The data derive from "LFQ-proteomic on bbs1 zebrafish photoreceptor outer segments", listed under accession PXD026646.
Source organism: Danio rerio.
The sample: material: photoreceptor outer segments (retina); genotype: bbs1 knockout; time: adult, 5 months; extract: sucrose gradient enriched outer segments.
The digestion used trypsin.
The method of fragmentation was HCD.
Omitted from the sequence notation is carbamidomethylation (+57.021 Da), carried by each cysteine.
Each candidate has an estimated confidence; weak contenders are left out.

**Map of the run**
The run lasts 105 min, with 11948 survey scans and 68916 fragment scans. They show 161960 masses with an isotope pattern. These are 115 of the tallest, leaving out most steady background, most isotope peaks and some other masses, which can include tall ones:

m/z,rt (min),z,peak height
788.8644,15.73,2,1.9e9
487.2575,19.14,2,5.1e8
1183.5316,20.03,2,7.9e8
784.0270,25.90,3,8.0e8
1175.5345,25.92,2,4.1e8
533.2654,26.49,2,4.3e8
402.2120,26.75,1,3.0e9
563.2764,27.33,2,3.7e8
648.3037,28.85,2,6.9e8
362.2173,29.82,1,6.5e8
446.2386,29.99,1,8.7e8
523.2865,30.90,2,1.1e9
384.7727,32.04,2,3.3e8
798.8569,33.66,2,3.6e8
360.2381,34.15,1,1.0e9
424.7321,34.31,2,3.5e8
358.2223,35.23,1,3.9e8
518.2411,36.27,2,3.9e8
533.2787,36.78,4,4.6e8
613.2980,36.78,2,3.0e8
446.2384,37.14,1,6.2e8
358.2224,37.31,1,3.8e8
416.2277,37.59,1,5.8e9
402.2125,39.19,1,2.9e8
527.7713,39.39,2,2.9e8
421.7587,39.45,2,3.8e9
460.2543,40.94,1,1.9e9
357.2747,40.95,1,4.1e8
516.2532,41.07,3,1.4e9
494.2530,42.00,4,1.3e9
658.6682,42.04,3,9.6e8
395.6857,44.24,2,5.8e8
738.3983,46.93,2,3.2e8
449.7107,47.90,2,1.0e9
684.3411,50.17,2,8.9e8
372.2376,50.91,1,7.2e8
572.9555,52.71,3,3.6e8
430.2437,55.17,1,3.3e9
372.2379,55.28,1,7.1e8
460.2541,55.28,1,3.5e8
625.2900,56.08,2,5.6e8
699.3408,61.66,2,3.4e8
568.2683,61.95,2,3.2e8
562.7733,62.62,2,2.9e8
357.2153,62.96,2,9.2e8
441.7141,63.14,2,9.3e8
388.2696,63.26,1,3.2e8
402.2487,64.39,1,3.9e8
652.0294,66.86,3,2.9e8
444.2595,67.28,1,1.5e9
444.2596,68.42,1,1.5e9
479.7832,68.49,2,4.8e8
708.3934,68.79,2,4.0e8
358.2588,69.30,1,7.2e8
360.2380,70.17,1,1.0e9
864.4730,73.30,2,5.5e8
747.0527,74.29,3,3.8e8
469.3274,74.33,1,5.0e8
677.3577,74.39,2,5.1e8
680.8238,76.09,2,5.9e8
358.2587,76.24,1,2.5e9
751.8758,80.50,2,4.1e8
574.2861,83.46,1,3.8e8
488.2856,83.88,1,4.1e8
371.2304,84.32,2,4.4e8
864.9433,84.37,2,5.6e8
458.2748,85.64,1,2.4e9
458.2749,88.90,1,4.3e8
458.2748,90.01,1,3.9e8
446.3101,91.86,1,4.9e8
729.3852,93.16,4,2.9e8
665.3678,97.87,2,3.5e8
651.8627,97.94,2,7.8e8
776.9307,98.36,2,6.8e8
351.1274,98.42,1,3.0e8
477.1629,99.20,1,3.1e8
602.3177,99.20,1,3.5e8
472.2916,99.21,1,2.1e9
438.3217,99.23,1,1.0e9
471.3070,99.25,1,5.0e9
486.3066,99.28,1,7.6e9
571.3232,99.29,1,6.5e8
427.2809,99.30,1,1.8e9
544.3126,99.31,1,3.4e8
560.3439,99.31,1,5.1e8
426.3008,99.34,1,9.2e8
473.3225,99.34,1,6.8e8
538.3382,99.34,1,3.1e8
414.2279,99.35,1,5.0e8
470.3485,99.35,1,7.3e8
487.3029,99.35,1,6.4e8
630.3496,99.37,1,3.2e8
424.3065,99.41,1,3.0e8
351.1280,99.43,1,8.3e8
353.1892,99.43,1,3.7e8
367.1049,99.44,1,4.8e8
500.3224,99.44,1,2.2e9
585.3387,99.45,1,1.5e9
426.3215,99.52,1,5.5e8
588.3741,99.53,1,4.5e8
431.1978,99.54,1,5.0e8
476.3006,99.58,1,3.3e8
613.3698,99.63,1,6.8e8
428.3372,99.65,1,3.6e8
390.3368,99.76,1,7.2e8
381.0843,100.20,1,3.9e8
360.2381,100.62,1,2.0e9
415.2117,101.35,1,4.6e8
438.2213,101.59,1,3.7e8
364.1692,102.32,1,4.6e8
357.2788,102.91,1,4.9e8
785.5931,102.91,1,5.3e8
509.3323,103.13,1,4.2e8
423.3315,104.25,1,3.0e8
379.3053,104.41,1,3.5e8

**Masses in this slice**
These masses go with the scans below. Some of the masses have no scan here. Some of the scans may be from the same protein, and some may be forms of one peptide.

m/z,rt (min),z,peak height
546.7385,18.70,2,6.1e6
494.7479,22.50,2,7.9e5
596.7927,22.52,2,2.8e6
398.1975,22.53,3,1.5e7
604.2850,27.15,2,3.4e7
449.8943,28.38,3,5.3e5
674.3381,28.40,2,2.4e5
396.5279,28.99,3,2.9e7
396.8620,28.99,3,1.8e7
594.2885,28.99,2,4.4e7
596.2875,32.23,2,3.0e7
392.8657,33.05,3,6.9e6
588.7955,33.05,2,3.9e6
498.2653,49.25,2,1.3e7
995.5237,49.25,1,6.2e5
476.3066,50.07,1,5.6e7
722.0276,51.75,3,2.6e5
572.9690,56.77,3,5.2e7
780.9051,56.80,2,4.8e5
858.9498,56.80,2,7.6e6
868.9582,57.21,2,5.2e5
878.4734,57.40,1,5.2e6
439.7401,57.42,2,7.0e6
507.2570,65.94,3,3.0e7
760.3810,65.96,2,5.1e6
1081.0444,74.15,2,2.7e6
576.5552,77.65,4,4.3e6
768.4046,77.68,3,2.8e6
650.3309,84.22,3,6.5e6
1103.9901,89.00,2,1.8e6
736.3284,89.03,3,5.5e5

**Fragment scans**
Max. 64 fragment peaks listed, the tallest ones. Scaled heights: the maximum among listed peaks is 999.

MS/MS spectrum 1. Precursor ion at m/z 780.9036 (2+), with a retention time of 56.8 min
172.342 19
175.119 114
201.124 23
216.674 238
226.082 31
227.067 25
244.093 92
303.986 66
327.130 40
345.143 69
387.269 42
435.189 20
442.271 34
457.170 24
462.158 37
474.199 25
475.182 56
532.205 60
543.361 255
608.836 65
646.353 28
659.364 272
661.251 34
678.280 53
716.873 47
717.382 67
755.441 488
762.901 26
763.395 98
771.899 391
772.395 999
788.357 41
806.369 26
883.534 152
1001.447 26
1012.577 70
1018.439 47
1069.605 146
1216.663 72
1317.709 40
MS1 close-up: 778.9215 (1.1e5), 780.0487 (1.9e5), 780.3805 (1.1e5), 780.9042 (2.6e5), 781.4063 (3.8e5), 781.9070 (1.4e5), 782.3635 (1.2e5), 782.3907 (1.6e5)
Match: QDTFGEKPDGVLVR
Probability: 99%
Runners-up: none close
Protein: Cellular retinaldehyde-binding protein b (rlbp1b, Q6P027)
Fragment ions: 175.119 is y1; 226.082 is b2-H2O; 227.067 is b2-NH3; 244.093 is b2; 327.130 is b3-H2O; 345.143 is b3; 387.269 is y3; 435.189 is int(TFGE); 442.271 is y8²⁺; 474.199 is b4-H2O; 475.182 is b4-NH3; 532.205 is b5-NH3; 543.361 is y5; 608.836 is y11²⁺; 659.364 is y12²⁺; 661.251 is b6-NH3; 678.280 is b6; 716.873 is y13²⁺; 755.441 is y7; 771.899 is precursor-H2O²⁺; 772.395 is precursor-NH3²⁺; 788.357 is b7-H2O; 806.369 is b7; 883.534 is y8; 1012.577 is y9; 1018.439 is b9; 1069.605 is y10; 1216.663 is y11; 1317.709 is y12

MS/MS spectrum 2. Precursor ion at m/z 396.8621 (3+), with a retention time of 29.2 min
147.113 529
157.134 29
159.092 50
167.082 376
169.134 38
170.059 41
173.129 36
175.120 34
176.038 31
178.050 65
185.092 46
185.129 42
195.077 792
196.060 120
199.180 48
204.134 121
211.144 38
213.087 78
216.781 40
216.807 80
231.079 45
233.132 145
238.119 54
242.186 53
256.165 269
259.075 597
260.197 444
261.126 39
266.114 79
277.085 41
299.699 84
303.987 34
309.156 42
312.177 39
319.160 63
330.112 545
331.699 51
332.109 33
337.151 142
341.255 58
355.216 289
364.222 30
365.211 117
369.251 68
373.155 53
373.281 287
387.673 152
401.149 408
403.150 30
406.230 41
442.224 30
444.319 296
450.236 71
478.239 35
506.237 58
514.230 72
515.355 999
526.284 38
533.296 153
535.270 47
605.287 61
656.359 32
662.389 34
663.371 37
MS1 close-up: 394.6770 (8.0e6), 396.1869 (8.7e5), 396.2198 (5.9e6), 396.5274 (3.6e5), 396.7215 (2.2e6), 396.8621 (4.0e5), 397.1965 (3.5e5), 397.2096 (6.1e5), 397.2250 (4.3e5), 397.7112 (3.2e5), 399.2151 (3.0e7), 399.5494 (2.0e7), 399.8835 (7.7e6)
Match: DHGPVFEASTK with an M+1 precursor
Probability: 30%
Runners-up: none close
Protein: Cellular retinaldehyde-binding protein b (rlbp1b, Q6P027), if the peptide is right
Fragment ions: 147.113 is y1; 159.092 is y3-H2O²⁺; 406.230 is y4; 478.239 is a5; 506.237 is b5; 535.270 is y5

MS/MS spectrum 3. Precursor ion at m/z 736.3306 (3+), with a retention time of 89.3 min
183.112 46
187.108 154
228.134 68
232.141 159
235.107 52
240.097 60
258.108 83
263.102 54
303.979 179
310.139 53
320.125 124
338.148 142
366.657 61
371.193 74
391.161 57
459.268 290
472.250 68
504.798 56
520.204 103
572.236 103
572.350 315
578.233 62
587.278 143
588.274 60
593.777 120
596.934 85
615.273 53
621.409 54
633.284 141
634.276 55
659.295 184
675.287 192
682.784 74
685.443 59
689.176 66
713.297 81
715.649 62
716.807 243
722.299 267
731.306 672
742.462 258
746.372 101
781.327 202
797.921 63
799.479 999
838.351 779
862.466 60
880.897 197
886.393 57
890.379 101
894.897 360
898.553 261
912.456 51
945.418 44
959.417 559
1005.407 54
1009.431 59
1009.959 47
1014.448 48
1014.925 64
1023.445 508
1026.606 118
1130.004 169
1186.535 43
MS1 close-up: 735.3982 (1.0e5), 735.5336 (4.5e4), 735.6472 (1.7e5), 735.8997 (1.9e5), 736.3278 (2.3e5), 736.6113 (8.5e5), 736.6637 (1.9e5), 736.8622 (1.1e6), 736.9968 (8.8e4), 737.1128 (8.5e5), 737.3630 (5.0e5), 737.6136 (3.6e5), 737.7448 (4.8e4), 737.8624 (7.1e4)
Match: DFGAEILPPDFDGTGPACDGR
Probability: 99%
Runners-up: none close
Protein: a variant or close relative of Cellular retinaldehyde-binding protein b (rlbp1b, Q6P027)
Fragment ions: 232.141 is y2; 235.107 is a2; 240.097 is int(GAE-H2O); 258.108 is int(GAE); 263.102 is b2; 310.139 is int(PPD); 320.125 is b3; 338.148 is y6²⁺; 366.657 is y7²⁺; 371.193 is int(GAEI); 391.161 is b4; 520.204 is b5; 572.236 is int(PPDFD); 578.233 is y5; 615.273 is b6-H2O; 633.284 is b6; 675.287 is y6; 682.784 is y13²⁺; 722.299 is y14-H2O²⁺; 731.306 is y14²⁺; 746.372 is b7; 890.379 is y9; 1005.407 is y10
Another precursor seems to contribute: RVTDDARENEMDENLEQVGGIIGNLR, charge 4, m/z 736.61; its peaks: 459.268 is y4; 472.250 is b4; 572.350 is y5; 587.278 is b5; 742.462 is y7; 799.479 is y8; 1026.606 is y10

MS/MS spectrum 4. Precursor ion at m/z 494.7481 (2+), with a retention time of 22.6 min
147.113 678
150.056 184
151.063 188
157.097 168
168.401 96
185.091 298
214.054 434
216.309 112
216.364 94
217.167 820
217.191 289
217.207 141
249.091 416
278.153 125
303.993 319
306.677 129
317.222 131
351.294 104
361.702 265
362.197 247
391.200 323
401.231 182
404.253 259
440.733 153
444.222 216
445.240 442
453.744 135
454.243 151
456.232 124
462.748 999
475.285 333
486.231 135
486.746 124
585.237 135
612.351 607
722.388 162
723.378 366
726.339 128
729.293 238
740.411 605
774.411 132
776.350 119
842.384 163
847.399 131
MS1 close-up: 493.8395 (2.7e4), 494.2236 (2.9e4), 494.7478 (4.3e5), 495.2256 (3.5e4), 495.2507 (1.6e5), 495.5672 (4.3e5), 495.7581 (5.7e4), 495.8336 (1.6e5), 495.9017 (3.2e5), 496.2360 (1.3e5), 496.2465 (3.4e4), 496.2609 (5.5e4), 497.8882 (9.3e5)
Match: TM[Oxidation]QHASGIK
Probability: 99%
Runners-up: none close
Protein: a variant or close relative of Cellular retinaldehyde-binding protein b (rlbp1b, Q6P027)
Fragment ions: 147.113 is y1; 185.091 is b2-CH4SO; 249.091 is b2; 306.677 is y6²⁺; 317.222 is y3; 361.702 is y7-H2O²⁺; 362.197 is y7-NH3²⁺; 404.253 is y4; 444.222 is y8²⁺; 462.748 is precursor-CH4SO²⁺; 475.285 is y5; 486.231 is precursor-NH3²⁺; 585.237 is b5; 612.351 is y6; 722.388 is y7-H2O; 723.378 is y7-NH3; 729.293 is b7; 740.411 is y7; 842.384 is b8

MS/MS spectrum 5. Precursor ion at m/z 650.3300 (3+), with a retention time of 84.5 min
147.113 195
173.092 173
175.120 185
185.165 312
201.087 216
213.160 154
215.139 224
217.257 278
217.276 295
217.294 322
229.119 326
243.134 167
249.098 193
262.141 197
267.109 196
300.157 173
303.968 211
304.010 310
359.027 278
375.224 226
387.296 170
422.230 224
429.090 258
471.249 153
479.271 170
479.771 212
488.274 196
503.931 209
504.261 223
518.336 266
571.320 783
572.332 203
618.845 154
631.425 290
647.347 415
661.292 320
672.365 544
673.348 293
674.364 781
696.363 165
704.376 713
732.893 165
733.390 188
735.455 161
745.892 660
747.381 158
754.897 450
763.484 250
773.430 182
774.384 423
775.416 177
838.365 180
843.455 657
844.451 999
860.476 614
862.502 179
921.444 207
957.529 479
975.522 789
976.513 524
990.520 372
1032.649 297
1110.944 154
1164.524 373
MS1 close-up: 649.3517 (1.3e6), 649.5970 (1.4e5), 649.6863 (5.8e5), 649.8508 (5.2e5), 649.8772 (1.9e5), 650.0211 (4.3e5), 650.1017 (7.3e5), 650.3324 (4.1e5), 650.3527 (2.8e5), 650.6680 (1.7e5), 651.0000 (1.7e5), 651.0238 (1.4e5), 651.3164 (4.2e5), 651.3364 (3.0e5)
Match: RDYPELFENLTPEAVR
Probability: 90%
Runners-up: none close
Protein: Cellular retinaldehyde-binding protein b (rlbp1b, Q6P027)
Fragment ions: 175.120 is y1; 571.320 is y5; 661.292 is b5; 672.365 is y6; 774.384 is b6; 921.444 is b7; 1164.524 is b9

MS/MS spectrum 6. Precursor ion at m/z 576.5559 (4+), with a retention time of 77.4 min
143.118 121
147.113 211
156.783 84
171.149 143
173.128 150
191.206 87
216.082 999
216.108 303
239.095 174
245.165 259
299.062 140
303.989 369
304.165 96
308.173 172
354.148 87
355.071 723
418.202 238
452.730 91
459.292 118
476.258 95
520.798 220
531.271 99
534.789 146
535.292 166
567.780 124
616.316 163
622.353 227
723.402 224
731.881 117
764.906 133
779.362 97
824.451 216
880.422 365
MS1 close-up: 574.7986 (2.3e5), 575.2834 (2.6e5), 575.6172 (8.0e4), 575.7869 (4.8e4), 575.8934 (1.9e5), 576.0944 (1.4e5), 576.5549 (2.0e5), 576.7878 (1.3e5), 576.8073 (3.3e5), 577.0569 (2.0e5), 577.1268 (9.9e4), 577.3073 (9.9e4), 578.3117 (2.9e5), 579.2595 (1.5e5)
Match: AVHVIHQPWYFTTTYNVVK
Probability: 99%
Runners-up: none close
Protein: a variant or close relative of Cellular retinaldehyde-binding protein b (rlbp1b, Q6P027)
Fragment ions: 143.118 is a2; 147.113 is y1; 173.128 is y3²⁺; 308.173 is b3; 459.292 is y4; 476.258 is int(IHQP); 534.789 is b9²⁺; 535.292 is b9²⁺ M+1; 616.316 is b10²⁺; 622.353 is y5; 723.402 is y6; 824.451 is y7

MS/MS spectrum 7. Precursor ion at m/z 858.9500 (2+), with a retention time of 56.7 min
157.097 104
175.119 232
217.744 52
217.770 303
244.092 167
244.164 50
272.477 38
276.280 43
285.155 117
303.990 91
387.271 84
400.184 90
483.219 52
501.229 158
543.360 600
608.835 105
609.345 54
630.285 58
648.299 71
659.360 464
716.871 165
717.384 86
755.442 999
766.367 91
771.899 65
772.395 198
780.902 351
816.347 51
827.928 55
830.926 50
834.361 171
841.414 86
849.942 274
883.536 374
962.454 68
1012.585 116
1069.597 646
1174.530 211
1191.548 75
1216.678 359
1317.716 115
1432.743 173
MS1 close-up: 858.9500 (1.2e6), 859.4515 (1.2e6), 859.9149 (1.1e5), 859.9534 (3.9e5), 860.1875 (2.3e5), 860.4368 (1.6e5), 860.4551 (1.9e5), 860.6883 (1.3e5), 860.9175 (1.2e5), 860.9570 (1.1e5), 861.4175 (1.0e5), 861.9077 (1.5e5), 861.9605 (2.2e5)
Relative to scan 1, the neutral mass is about 156.09 Da heavier. The two peak together, so the shorter may have broken off the longer in the ion source. Recurring here: scan 1's y8, y9, y10, y11, y11²⁺, y12, y12²⁺ and y13²⁺. Moved by the same mass: that scan's b2 to 400.184 (b4 here), b3 to 501.229 (b5 here), b6 to 834.361 (b8 here), b7 to 962.454 (b9 here), b9 to 1174.530 (b11 here).
Match: GVQDTFGEKPDGVLVR
Probability: 99%
Runners-up: none close
Protein: Cellular retinaldehyde-binding protein b (rlbp1b, Q6P027)
Fragment ions: 157.097 is b2; 175.119 is y1; 244.092 is int(QD); 285.155 is b3; 387.271 is y3; 400.184 is b4; 483.219 is b5-H2O; 501.229 is b5; 543.360 is y5; 608.835 is y11²⁺; 630.285 is b6-H2O; 648.299 is b6; 659.360 is y12²⁺; 716.871 is y13²⁺; 755.442 is y7; 771.899 is b15²⁺; 772.395 is y14-NH3²⁺; 780.902 is y14²⁺; 816.347 is b8-H2O; 834.361 is b8; 849.942 is precursor-H2O²⁺; 883.536 is y8; 962.454 is b9; 1012.585 is y9; 1069.597 is y10; 1174.530 is b11; 1216.678 is y11; 1317.716 is y12; 1432.743 is y13

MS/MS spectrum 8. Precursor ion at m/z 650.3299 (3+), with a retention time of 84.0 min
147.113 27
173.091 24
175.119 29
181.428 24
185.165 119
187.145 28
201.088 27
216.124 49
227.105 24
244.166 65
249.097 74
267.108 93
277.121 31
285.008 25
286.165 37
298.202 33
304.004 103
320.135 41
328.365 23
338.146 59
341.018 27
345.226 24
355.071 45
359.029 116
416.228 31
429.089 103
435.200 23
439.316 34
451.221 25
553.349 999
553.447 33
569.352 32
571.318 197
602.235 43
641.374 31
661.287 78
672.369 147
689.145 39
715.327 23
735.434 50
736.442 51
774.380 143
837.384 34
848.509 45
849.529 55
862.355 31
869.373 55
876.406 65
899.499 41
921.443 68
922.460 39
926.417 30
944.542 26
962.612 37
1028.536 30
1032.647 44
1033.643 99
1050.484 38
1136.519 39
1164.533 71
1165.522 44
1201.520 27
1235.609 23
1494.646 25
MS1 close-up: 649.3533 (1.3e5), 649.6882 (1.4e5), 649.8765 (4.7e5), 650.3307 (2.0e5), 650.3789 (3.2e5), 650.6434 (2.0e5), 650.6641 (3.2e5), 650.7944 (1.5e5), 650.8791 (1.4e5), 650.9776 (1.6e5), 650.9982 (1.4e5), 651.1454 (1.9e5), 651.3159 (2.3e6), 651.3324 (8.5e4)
The same precursor as scan 5. Shared peaks include scan 5's b5, b6, b7, b9, y1, y5 and y6.
Match: RDYPELFENLTPEAVR
Probability: 99%
Runners-up: none close
Protein: Cellular retinaldehyde-binding protein b (rlbp1b, Q6P027)
Fragment ions: 175.119 is y1; 286.165 is y5²⁺; 345.226 is y3; 435.200 is b3; 571.318 is y5; 661.287 is b5; 672.369 is y6; 774.380 is b6; 899.499 is y8; 921.443 is b7; 1028.536 is y9; 1050.484 is b8; 1164.533 is b9

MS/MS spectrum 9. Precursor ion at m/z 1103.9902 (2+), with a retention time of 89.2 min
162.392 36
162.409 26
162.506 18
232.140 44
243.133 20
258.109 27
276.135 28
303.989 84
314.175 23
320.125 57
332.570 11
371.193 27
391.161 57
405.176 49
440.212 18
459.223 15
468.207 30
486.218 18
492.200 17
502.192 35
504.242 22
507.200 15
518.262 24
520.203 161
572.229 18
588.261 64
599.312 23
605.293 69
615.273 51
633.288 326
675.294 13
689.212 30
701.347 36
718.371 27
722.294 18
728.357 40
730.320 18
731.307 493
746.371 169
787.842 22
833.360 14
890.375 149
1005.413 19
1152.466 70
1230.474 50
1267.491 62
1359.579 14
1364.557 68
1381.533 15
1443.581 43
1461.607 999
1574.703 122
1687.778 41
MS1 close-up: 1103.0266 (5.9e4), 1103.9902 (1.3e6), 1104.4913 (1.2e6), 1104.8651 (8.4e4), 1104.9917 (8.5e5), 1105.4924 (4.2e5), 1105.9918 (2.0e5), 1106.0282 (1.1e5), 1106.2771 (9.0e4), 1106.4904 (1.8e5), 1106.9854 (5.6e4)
Same neutral mass as scan 3, at another charge and at about the same time. Shared peaks include that scan's b5, b6, b7, y2, y6, y9, y10 and y14²⁺.
Match: DFGAEILPPDFDGTGPACDGR
Probability: 99%
Runners-up: none close
Protein: a variant or close relative of Cellular retinaldehyde-binding protein b (rlbp1b, Q6P027)
Fragment ions: 232.140 is y2; 243.133 is int(EI); 258.109 is int(GAE); 276.135 is int(FGA); 320.125 is b3; 371.193 is int(GAEI); 391.161 is b4; 405.176 is int(FGAE); 502.192 is b5-H2O; 507.200 is y4; 520.203 is b5; 605.293 is a6; 615.273 is b6-H2O; 633.288 is b6; 675.294 is y6; 722.294 is y14-H2O²⁺; 728.357 is b7-H2O; 731.307 is y14²⁺; 746.371 is b7; 787.842 is y15²⁺; 833.360 is y8; 890.375 is y9; 1005.413 is y10; 1152.466 is y11; 1267.491 is y12; 1364.557 is y13; 1443.581 is y14-H2O; 1461.607 is y14; 1574.703 is y15; 1687.778 is y16

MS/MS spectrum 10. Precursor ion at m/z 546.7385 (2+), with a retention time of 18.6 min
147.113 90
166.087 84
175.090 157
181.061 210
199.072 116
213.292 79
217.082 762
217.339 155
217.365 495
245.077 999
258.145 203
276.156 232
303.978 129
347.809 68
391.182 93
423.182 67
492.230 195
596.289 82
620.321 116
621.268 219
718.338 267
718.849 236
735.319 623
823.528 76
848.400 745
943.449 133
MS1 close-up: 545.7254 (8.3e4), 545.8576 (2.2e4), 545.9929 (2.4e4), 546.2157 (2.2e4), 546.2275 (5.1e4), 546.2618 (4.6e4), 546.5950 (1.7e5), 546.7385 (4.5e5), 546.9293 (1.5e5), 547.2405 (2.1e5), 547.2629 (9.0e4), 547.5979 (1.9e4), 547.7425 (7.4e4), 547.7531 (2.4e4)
Match: DELNETDEK
Probability: 99%
Runners-up: none close
Protein: Cellular retinaldehyde-binding protein b (rlbp1b, Q6P027)
Fragment ions: 147.113 is y1; 217.082 is a2; 245.077 is b2; 258.145 is y2-H2O; 276.156 is y2; 391.182 is y3; 492.230 is y4; 621.268 is y5; 735.319 is y6; 848.400 is y7

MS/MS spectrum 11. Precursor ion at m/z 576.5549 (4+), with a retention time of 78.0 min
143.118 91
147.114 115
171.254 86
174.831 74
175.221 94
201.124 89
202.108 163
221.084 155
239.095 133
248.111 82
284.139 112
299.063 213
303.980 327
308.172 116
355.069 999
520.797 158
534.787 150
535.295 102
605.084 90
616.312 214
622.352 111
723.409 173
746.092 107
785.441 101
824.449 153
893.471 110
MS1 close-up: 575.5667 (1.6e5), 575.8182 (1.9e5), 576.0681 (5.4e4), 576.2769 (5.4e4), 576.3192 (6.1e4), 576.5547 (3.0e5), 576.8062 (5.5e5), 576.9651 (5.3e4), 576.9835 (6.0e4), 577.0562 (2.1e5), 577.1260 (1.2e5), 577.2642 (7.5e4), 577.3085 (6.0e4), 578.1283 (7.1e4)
The same precursor as scan 6. The peaks in common include that scan's b3, b9²⁺, b10²⁺, y1, y5, y6 and y7.
Match: AVHVIHQPWYFTTTYNVVK
Probability: 90%
Runners-up: none close
Protein: a variant or close relative of Cellular retinaldehyde-binding protein b (rlbp1b, Q6P027)
Fragment ions: 143.118 is a2; 147.114 is y1; 308.172 is b3; 534.787 is b9²⁺; 616.312 is b10²⁺; 622.352 is y5; 723.409 is y6; 785.441 is b7; 824.449 is y7

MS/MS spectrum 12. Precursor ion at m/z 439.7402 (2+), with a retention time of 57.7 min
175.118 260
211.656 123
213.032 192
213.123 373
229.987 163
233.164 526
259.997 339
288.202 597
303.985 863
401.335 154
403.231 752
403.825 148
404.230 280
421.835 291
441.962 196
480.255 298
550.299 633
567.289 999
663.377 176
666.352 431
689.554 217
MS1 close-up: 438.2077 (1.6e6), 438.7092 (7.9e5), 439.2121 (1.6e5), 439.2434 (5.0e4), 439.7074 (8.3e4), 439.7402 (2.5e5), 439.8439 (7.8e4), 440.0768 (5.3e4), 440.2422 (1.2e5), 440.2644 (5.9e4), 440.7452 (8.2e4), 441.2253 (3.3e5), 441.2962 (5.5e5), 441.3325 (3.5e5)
Match: [Acetyl]-AVVSGTFR
Probability: 99%
Runners-up: none close
Protein: Cellular retinaldehyde-binding protein b (rlbp1b, Q6P027)
Fragment ions: 175.118 is y1; 213.123 is b2; 480.255 is y4; 567.289 is y5; 666.352 is y6

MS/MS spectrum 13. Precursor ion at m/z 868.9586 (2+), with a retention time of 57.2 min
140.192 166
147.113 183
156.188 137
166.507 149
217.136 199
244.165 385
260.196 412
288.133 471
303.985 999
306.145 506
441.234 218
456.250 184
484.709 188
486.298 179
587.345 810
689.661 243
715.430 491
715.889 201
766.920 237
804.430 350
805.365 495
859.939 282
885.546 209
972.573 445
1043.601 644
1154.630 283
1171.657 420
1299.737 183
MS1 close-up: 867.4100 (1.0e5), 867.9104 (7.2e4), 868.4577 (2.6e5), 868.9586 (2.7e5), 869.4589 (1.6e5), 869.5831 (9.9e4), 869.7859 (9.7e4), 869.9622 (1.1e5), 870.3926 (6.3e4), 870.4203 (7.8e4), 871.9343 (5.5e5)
Match: GFTMQQASGIKPTELK with an M+1 precursor
Probability: 99%
Runners-up: none close
Protein: Cellular retinaldehyde-binding protein b (rlbp1b, Q6P027)
Fragment ions: 147.113 is y1; 260.196 is y2; 288.133 is b3-H2O; 306.145 is b3; 441.234 is int(PTEL); 587.345 is y5; 715.430 is y6; 715.889 is y13²⁺; 859.939 is precursor-NH3²⁺; 885.546 is y8; 972.573 is y9; 1043.601 is y10; 1154.630 is y11-NH3; 1171.657 is y11; 1299.737 is y12

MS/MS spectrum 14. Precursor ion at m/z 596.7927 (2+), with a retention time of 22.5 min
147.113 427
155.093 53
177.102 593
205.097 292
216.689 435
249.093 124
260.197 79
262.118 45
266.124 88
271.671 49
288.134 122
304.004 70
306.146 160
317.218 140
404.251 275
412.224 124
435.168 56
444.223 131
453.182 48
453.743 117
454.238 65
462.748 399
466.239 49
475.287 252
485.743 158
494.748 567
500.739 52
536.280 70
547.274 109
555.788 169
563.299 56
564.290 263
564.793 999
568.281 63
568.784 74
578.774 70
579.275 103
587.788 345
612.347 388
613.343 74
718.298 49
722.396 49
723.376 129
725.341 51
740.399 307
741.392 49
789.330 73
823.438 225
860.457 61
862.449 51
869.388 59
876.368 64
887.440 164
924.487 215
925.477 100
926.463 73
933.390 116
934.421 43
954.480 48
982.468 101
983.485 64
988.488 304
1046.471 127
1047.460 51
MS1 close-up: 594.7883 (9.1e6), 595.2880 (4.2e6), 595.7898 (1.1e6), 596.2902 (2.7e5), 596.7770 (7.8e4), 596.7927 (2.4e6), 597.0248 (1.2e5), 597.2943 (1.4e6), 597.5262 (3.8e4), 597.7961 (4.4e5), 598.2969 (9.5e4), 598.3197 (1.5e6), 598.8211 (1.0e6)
Against scan 4, this peptide measures about 204.09 Da heavier. The two peak together, so the shorter may have broken off the longer in the ion source. Recurring here: that scan's y1, y3, y4, y5, y6, y7 and y8²⁺. Moved by the same mass: that scan's b2 to 453.182 (b4 here), b5 to 789.330 (b7 here), b7 to 933.390 (b9 here), b8 to 1046.471 (b10 here).
Match: GFTM[Oxidation]QHASGIK
Probability: 99%
Runners-up: none close
Protein: a variant or close relative of Cellular retinaldehyde-binding protein b (rlbp1b, Q6P027)
Fragment ions: 147.113 is y1; 177.102 is a2; 205.097 is b2; 260.197 is y2; 266.124 is int(QH); 288.134 is b3-H2O; 306.146 is b3; 317.218 is y3; 404.251 is y4; 412.224 is y8-CH4SO²⁺; 435.168 is b4-H2O; 444.223 is y8²⁺; 453.182 is b4; 462.748 is y9-CH4SO²⁺; 475.287 is y5; 485.743 is y9-H2O²⁺; 494.748 is y9²⁺; 536.280 is y10-CH4SO²⁺; 564.793 is precursor-CH4SO²⁺; 568.281 is y10²⁺; 568.784 is y10²⁺ M+1; 587.788 is precursor-H2O²⁺; 612.347 is y6; 718.298 is b6; 722.396 is y7-H2O; 723.376 is y7-NH3; 725.341 is b7-CH4SO; 740.399 is y7; 789.330 is b7; 823.438 is y8-CH4SO; 869.388 is b9-CH4SO; 876.368 is b8; 887.440 is y8; 924.487 is y9-CH4SO; 933.390 is b9; 982.468 is b10-CH4SO; 988.488 is y9; 1046.471 is b10

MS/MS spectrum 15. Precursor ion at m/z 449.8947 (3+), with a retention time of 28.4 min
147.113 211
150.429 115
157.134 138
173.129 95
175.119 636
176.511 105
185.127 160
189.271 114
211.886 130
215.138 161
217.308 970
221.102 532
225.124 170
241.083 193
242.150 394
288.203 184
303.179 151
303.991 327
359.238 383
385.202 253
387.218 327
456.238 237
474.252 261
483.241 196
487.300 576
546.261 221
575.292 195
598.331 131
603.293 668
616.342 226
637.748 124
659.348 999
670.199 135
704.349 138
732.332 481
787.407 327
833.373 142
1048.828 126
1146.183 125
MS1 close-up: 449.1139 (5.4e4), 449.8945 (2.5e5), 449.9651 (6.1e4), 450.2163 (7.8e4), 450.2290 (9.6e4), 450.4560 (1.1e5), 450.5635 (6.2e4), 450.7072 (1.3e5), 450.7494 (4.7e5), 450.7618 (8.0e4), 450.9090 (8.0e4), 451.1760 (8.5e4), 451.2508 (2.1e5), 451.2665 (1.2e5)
Match: RMVSEEEQALR
Probability: 99%
Runners-up: none close
Protein: Cellular retinaldehyde-binding protein b (rlbp1b, Q6P027)
Fragment ions: 175.119 is y1; 288.203 is y2; 359.238 is y3; 387.218 is b3; 456.238 is b4-H2O; 474.252 is b4; 487.300 is y4; 598.331 is y5-H2O; 603.293 is b5; 616.342 is y5; 732.332 is b6

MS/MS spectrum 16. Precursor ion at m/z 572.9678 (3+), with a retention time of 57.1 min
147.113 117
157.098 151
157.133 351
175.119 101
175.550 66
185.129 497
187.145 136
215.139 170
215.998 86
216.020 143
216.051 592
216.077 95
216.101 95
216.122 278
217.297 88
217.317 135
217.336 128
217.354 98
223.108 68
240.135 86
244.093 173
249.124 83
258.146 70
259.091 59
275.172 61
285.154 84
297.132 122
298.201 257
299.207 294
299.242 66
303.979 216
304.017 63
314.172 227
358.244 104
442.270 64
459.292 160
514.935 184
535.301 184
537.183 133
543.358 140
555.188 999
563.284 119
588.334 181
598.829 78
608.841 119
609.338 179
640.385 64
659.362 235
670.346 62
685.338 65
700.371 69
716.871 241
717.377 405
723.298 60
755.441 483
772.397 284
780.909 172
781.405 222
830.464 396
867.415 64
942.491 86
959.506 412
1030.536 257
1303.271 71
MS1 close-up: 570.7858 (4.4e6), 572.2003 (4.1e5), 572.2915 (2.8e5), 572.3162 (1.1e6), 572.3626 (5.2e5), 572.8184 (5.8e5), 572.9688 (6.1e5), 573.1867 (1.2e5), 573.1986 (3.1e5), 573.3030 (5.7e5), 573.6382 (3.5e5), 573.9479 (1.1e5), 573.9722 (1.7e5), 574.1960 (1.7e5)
The same neutral mass as scan 7, in a different charge state and at about the same time. Recurring here: that scan's b3, y1, y5, y7, y11²⁺, y12²⁺, y13²⁺ and y14²⁺.
Match: GVQDTFGEKPDGVLVR
Probability: 99%
Runners-up: none close
Protein: Cellular retinaldehyde-binding protein b (rlbp1b, Q6P027)
Fragment ions: 157.098 is b2; 175.119 is y1; 285.154 is b3; 442.270 is y8²⁺; 535.301 is y10²⁺; 543.358 is y5; 608.841 is y11²⁺; 640.385 is y6-H2O; 659.362 is y12²⁺; 716.871 is y13²⁺; 755.441 is y7; 772.397 is y14-NH3²⁺; 780.909 is y14²⁺; 781.405 is y14²⁺ M+1
Another precursor seems to contribute: LAELEEALQK, charge 2, m/z 572.32; its peaks: 147.113 is y1; 185.129 is b2; 275.172 is y2; 314.172 is b3; 459.292 is y4; 588.334 is y5; 685.338 is b6; 717.377 is y6; 830.464 is y7; 959.506 is y8; 1030.536 is y9

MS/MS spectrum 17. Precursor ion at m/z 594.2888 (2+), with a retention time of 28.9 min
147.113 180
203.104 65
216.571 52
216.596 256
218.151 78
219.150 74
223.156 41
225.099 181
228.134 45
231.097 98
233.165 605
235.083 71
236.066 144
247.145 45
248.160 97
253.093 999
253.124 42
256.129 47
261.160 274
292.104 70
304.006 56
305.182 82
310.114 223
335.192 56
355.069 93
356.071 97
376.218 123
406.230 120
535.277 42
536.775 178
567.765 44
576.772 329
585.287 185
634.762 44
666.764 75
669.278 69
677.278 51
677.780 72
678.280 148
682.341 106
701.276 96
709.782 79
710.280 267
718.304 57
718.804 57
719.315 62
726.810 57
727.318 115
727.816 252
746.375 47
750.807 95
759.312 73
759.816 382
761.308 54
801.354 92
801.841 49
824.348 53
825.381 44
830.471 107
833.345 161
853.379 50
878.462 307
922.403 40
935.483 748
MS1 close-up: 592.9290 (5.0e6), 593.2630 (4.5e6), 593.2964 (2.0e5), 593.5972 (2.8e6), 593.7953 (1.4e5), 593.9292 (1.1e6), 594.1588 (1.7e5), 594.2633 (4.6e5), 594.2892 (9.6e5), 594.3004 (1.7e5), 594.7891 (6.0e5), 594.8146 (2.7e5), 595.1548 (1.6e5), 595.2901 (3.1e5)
Match: DHGPVFEASTK
Probability: 99%
Runners-up: none close
Protein: Cellular retinaldehyde-binding protein b (rlbp1b, Q6P027)
Fragment ions: 147.113 is y1; 219.150 is int(VF-CO); 225.099 is a2; 235.083 is b2-H2O; 247.145 is int(VF); 248.160 is y2; 253.093 is b2; 292.104 is b3-H2O; 310.114 is b3; 335.192 is y3; 406.230 is y4; 535.277 is y5; 536.775 is y10²⁺; 585.287 is precursor-H2O²⁺; 682.341 is y6; 853.379 is b8; 878.462 is y8; 922.403 is b9-H2O; 935.483 is y9

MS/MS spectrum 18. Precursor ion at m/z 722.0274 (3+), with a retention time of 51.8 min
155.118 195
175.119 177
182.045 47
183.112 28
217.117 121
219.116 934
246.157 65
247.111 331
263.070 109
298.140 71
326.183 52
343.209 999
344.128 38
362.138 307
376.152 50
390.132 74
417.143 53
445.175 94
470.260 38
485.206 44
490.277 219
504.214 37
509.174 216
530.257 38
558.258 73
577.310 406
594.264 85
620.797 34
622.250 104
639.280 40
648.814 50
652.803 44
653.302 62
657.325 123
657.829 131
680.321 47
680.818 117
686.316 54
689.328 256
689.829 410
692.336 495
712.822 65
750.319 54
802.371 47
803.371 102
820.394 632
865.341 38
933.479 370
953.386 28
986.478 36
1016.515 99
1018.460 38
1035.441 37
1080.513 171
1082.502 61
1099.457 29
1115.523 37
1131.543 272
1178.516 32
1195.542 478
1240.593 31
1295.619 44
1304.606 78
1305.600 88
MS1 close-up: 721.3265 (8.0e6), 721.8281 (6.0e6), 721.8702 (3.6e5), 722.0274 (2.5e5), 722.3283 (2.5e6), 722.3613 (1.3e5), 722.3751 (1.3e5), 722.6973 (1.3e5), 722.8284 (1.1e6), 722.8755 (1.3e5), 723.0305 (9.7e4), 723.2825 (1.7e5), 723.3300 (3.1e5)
Match: HTELKKMVDM[Oxidation]LQDSFPAR with an M+2 precursor
Probability: 90%
Runners-up: none close
Protein: a variant or close relative of Cellular retinaldehyde-binding protein b (rlbp1b, Q6P027)
Fragment ions: 175.119 is y1; 246.157 is y2; 263.070 is int(DM[Oxidation]); 326.183 is y3-NH3; 343.209 is y3; 362.138 is int(VDM[Oxidation]); 376.152 is int(DM[Oxidation]L); 490.277 is y4; 504.214 is int(DM[Oxidation]LQ); 577.310 is y5; 692.336 is y6; 803.371 is y7-NH3; 820.394 is y7; 933.479 is y8; 1016.515 is y9-CH4SO; 1080.513 is y9; 1131.543 is y10-CH4SO; 1178.516 is y10-NH3; 1195.542 is y10

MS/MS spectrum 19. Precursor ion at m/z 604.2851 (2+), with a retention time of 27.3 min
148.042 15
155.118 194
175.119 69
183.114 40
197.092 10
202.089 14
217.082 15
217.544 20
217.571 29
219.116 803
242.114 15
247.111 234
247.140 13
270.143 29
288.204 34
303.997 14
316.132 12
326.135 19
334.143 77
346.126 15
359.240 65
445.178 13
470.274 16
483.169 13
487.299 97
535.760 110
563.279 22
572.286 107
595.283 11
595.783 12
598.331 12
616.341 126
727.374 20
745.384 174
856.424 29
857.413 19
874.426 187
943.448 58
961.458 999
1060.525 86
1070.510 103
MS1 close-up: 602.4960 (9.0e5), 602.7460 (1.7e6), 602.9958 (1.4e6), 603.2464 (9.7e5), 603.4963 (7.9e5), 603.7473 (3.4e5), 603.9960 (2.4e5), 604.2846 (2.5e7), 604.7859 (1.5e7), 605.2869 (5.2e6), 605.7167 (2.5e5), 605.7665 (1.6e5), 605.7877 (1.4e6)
Against scan 15, the neutral mass is about 140.11 Da lighter. Recurring here: that scan's y1, y2, y3, y4 and y5. Moved by the same mass: that scan's b3 to 247.111 (b2 here), b4 to 334.143 (b3 here).
Match: M[Oxidation]VSEEEQALR
Probability: 99%
Runners-up: none close
Protein: Cellular retinaldehyde-binding protein b (rlbp1b, Q6P027)
Fragment ions: 175.119 is y1; 183.114 is b2-CH4SO; 217.082 is int(SE); 219.116 is a2; 247.111 is b2; 270.143 is b3-CH4SO; 288.204 is y2; 316.132 is b3-H2O; 334.143 is b3; 346.126 is int(SEE); 359.240 is y3; 445.178 is b4-H2O; 470.274 is y4-NH3; 487.299 is y4; 572.286 is precursor-CH4SO²⁺; 595.283 is precursor-H2O²⁺; 595.783 is precursor-H2O²⁺ M+1; 598.331 is y5-H2O; 616.341 is y5; 727.374 is y6-H2O; 745.384 is y6; 874.426 is y7; 943.448 is y8-H2O; 961.458 is y8; 1060.525 is y9

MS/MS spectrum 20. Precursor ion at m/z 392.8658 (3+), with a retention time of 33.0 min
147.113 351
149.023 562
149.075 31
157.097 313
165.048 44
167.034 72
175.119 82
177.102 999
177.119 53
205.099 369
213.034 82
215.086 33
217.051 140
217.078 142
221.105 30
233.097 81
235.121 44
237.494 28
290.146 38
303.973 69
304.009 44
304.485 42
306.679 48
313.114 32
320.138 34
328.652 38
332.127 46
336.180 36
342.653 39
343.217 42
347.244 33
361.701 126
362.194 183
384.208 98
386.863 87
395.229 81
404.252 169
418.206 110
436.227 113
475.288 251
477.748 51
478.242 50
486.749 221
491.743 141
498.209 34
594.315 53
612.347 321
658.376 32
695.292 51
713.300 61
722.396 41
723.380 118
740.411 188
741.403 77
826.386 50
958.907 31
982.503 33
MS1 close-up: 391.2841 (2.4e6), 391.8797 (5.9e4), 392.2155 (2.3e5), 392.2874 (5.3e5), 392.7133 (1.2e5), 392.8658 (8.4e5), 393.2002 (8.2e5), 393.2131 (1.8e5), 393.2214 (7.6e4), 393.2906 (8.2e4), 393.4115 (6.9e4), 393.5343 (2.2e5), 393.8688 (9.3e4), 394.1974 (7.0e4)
Compared with scan 14, the neutral mass is about 16.00 Da lighter. The peaks in common include that scan's b2, y1, y4, y5, y6 and y7. Shifted by that mass, divided by the ion's charge: scan 14's y8²⁺ to 436.227, y9²⁺ to 486.749.
Match: GFTMQHASGIK
Probability: 99%
Runners-up: none close
Protein: a variant or close relative of Cellular retinaldehyde-binding protein b (rlbp1b, Q6P027)
Fragment ions: 147.113 is y1; 177.102 is a2; 205.099 is b2; 215.086 is int(TM-H2O); 233.097 is int(TM); 306.679 is y6²⁺; 342.653 is b6-H2O²⁺; 361.701 is y7-H2O²⁺; 362.194 is y7-NH3²⁺; 386.863 is precursor-H2O³⁺; 404.252 is y4; 436.227 is y8²⁺; 475.288 is y5; 477.748 is y9-H2O²⁺; 478.242 is y9-NH3²⁺; 486.749 is y9²⁺; 612.347 is y6; 722.396 is y7-H2O; 723.380 is y7-NH3; 740.411 is y7

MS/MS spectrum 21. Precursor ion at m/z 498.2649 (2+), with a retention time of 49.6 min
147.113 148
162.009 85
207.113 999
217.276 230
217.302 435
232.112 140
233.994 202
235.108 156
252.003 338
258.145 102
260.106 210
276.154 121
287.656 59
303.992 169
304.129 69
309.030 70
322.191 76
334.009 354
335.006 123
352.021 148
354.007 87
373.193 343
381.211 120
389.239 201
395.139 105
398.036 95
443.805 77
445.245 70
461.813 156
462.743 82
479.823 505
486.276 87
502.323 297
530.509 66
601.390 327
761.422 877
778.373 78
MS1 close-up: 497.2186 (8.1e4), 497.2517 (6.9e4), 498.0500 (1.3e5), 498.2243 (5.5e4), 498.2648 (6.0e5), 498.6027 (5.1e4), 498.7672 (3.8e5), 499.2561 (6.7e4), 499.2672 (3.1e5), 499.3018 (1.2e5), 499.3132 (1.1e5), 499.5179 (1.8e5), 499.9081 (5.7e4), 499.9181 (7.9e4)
Match: AYCVILEK
Probability: 99%
Runners-up: none close
Protein: Cellular retinaldehyde-binding protein b (rlbp1b, Q6P027)
Fragment ions: 147.113 is y1; 207.113 is a2; 232.112 is int(CV-CO); 235.108 is b2; 258.145 is y2-H2O; 260.106 is int(CV); 276.154 is y2; 373.193 is int(CVI); 381.211 is y6²⁺; 389.239 is y3; 395.139 is b3; 462.743 is y7²⁺; 486.276 is int(CVIL); 502.323 is y4; 601.390 is y5; 761.422 is y6

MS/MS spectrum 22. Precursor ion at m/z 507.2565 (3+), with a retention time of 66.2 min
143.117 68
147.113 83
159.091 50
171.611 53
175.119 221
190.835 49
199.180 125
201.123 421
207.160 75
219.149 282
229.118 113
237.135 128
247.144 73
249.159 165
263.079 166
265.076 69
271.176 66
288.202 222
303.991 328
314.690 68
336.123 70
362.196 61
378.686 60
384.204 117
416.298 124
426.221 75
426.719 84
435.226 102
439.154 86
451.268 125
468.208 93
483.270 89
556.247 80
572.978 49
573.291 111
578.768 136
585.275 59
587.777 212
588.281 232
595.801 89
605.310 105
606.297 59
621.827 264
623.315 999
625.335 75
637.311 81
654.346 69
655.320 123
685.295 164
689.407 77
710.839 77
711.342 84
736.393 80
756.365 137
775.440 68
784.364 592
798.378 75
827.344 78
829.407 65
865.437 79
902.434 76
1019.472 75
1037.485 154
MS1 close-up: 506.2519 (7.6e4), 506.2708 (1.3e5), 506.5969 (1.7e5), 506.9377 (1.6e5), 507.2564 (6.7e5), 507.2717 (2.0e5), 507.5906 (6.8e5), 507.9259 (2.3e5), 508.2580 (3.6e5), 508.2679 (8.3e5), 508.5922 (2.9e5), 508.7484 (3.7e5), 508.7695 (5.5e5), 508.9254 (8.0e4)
Match: VFVHGDELDGYLR
Probability: 99%
Runners-up: none close
Protein: a variant or close relative of Cellular retinaldehyde-binding protein b (rlbp1b, Q6P027)
Fragment ions: 175.119 is y1; 201.123 is int(LD-CO); 219.149 is a2; 229.118 is int(LD); 237.135 is int(VH); 247.144 is b2; 271.176 is y2-NH3; 288.202 is y2; 384.204 is int(FVH); 439.154 is int(HGDE); 451.268 is y3; 483.270 is b4; 578.768 is y10-H2O²⁺; 587.777 is y10²⁺; 588.281 is y10²⁺ M+1; 605.310 is y5-H2O; 606.297 is y5-NH3; 623.315 is y5; 637.311 is y11²⁺; 655.320 is b6; 710.839 is y12²⁺; 711.342 is y12²⁺ M+1; 736.393 is y6; 756.365 is a7; 784.364 is b7; 865.437 is y7; 1019.472 is y9-H2O; 1037.485 is y9

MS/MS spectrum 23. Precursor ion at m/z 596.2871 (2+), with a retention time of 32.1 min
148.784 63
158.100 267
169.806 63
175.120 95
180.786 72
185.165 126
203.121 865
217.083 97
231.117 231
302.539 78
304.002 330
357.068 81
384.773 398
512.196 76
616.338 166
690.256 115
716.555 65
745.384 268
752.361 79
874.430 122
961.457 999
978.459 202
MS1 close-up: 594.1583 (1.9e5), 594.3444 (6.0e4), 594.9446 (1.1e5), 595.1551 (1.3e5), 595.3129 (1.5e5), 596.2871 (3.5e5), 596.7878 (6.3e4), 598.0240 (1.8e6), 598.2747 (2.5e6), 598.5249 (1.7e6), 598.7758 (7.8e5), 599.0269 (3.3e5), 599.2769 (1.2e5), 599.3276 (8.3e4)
Against scan 19, this peptide measures about 16.00 Da lighter. Recurring here: scan 19's y1, y5, y6, y7 and y8. Moved by the same mass: that scan's b2 to 231.117.
Match: MVSEEEQALR
Probability: 99%
Runners-up: none close
Protein: Cellular retinaldehyde-binding protein b (rlbp1b, Q6P027)
Fragment ions: 175.120 is y1; 203.121 is a2; 217.083 is int(SE); 231.117 is b2; 616.338 is y5; 745.384 is y6; 874.430 is y7; 961.457 is y8

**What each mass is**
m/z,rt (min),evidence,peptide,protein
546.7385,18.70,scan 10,DELNETDEK,rlbp1b
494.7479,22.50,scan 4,TM[Oxidation]QHASGIK,a variant or close relative of rlbp1b
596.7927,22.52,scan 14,GFTM[Oxidation]QHASGIK,a variant or close relative of rlbp1b
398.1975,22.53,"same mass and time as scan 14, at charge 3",GFTM[Oxidation]QHASGIK,a variant or close relative of rlbp1b
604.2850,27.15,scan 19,M[Oxidation]VSEEEQALR,rlbp1b
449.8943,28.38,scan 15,RMVSEEEQALR,rlbp1b
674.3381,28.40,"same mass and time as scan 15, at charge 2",RMVSEEEQALR,rlbp1b
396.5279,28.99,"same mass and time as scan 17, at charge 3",DHGPVFEASTK,rlbp1b
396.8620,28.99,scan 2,DHGPVFEASTK with an M+1 precursor (only a guess),"rlbp1b, if the peptide is right"
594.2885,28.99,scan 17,DHGPVFEASTK,rlbp1b
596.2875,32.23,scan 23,MVSEEEQALR,rlbp1b
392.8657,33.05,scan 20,GFTMQHASGIK,a variant or close relative of rlbp1b
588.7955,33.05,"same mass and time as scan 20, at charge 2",GFTMQHASGIK,a variant or close relative of rlbp1b
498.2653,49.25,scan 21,AYCVILEK,rlbp1b
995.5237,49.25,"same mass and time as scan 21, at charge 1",AYCVILEK,rlbp1b
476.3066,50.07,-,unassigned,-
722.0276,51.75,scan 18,HTELKKMVDM[Oxidation]LQDSFPAR with an M+2 precursor,a variant or close relative of rlbp1b
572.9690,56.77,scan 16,GVQDTFGEKPDGVLVR,rlbp1b
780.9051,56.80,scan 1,QDTFGEKPDGVLVR,rlbp1b
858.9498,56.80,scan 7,GVQDTFGEKPDGVLVR,rlbp1b
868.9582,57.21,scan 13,GFTMQQASGIKPTELK with an M+1 precursor,rlbp1b
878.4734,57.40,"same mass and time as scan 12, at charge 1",[Acetyl]-AVVSGTFR,rlbp1b
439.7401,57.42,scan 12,[Acetyl]-AVVSGTFR,rlbp1b
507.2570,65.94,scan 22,VFVHGDELDGYLR,a variant or close relative of rlbp1b
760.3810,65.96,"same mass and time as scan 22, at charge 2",VFVHGDELDGYLR,a variant or close relative of rlbp1b
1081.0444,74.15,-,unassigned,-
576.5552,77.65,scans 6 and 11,AVHVIHQPWYFTTTYNVVK,a variant or close relative of rlbp1b
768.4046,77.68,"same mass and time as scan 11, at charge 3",AVHVIHQPWYFTTTYNVVK,a variant or close relative of rlbp1b
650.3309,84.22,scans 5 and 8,RDYPELFENLTPEAVR,rlbp1b
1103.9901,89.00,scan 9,DFGAEILPPDFDGTGPACDGR,a variant or close relative of rlbp1b
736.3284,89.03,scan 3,DFGAEILPPDFDGTGPACDGR,a variant or close relative of rlbp1b

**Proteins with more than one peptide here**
- Scans 1, 3, 4, 5, 6, 7, 8, 9, 10, 11, 12, 13, 14, 15, 16, 17, 18, 19, 20, 21, 22 and 23: 16 peptides of Cellular retinaldehyde-binding protein b (rlbp1b, Q6P027) or of its close relatives. Scan 2 may belong here too.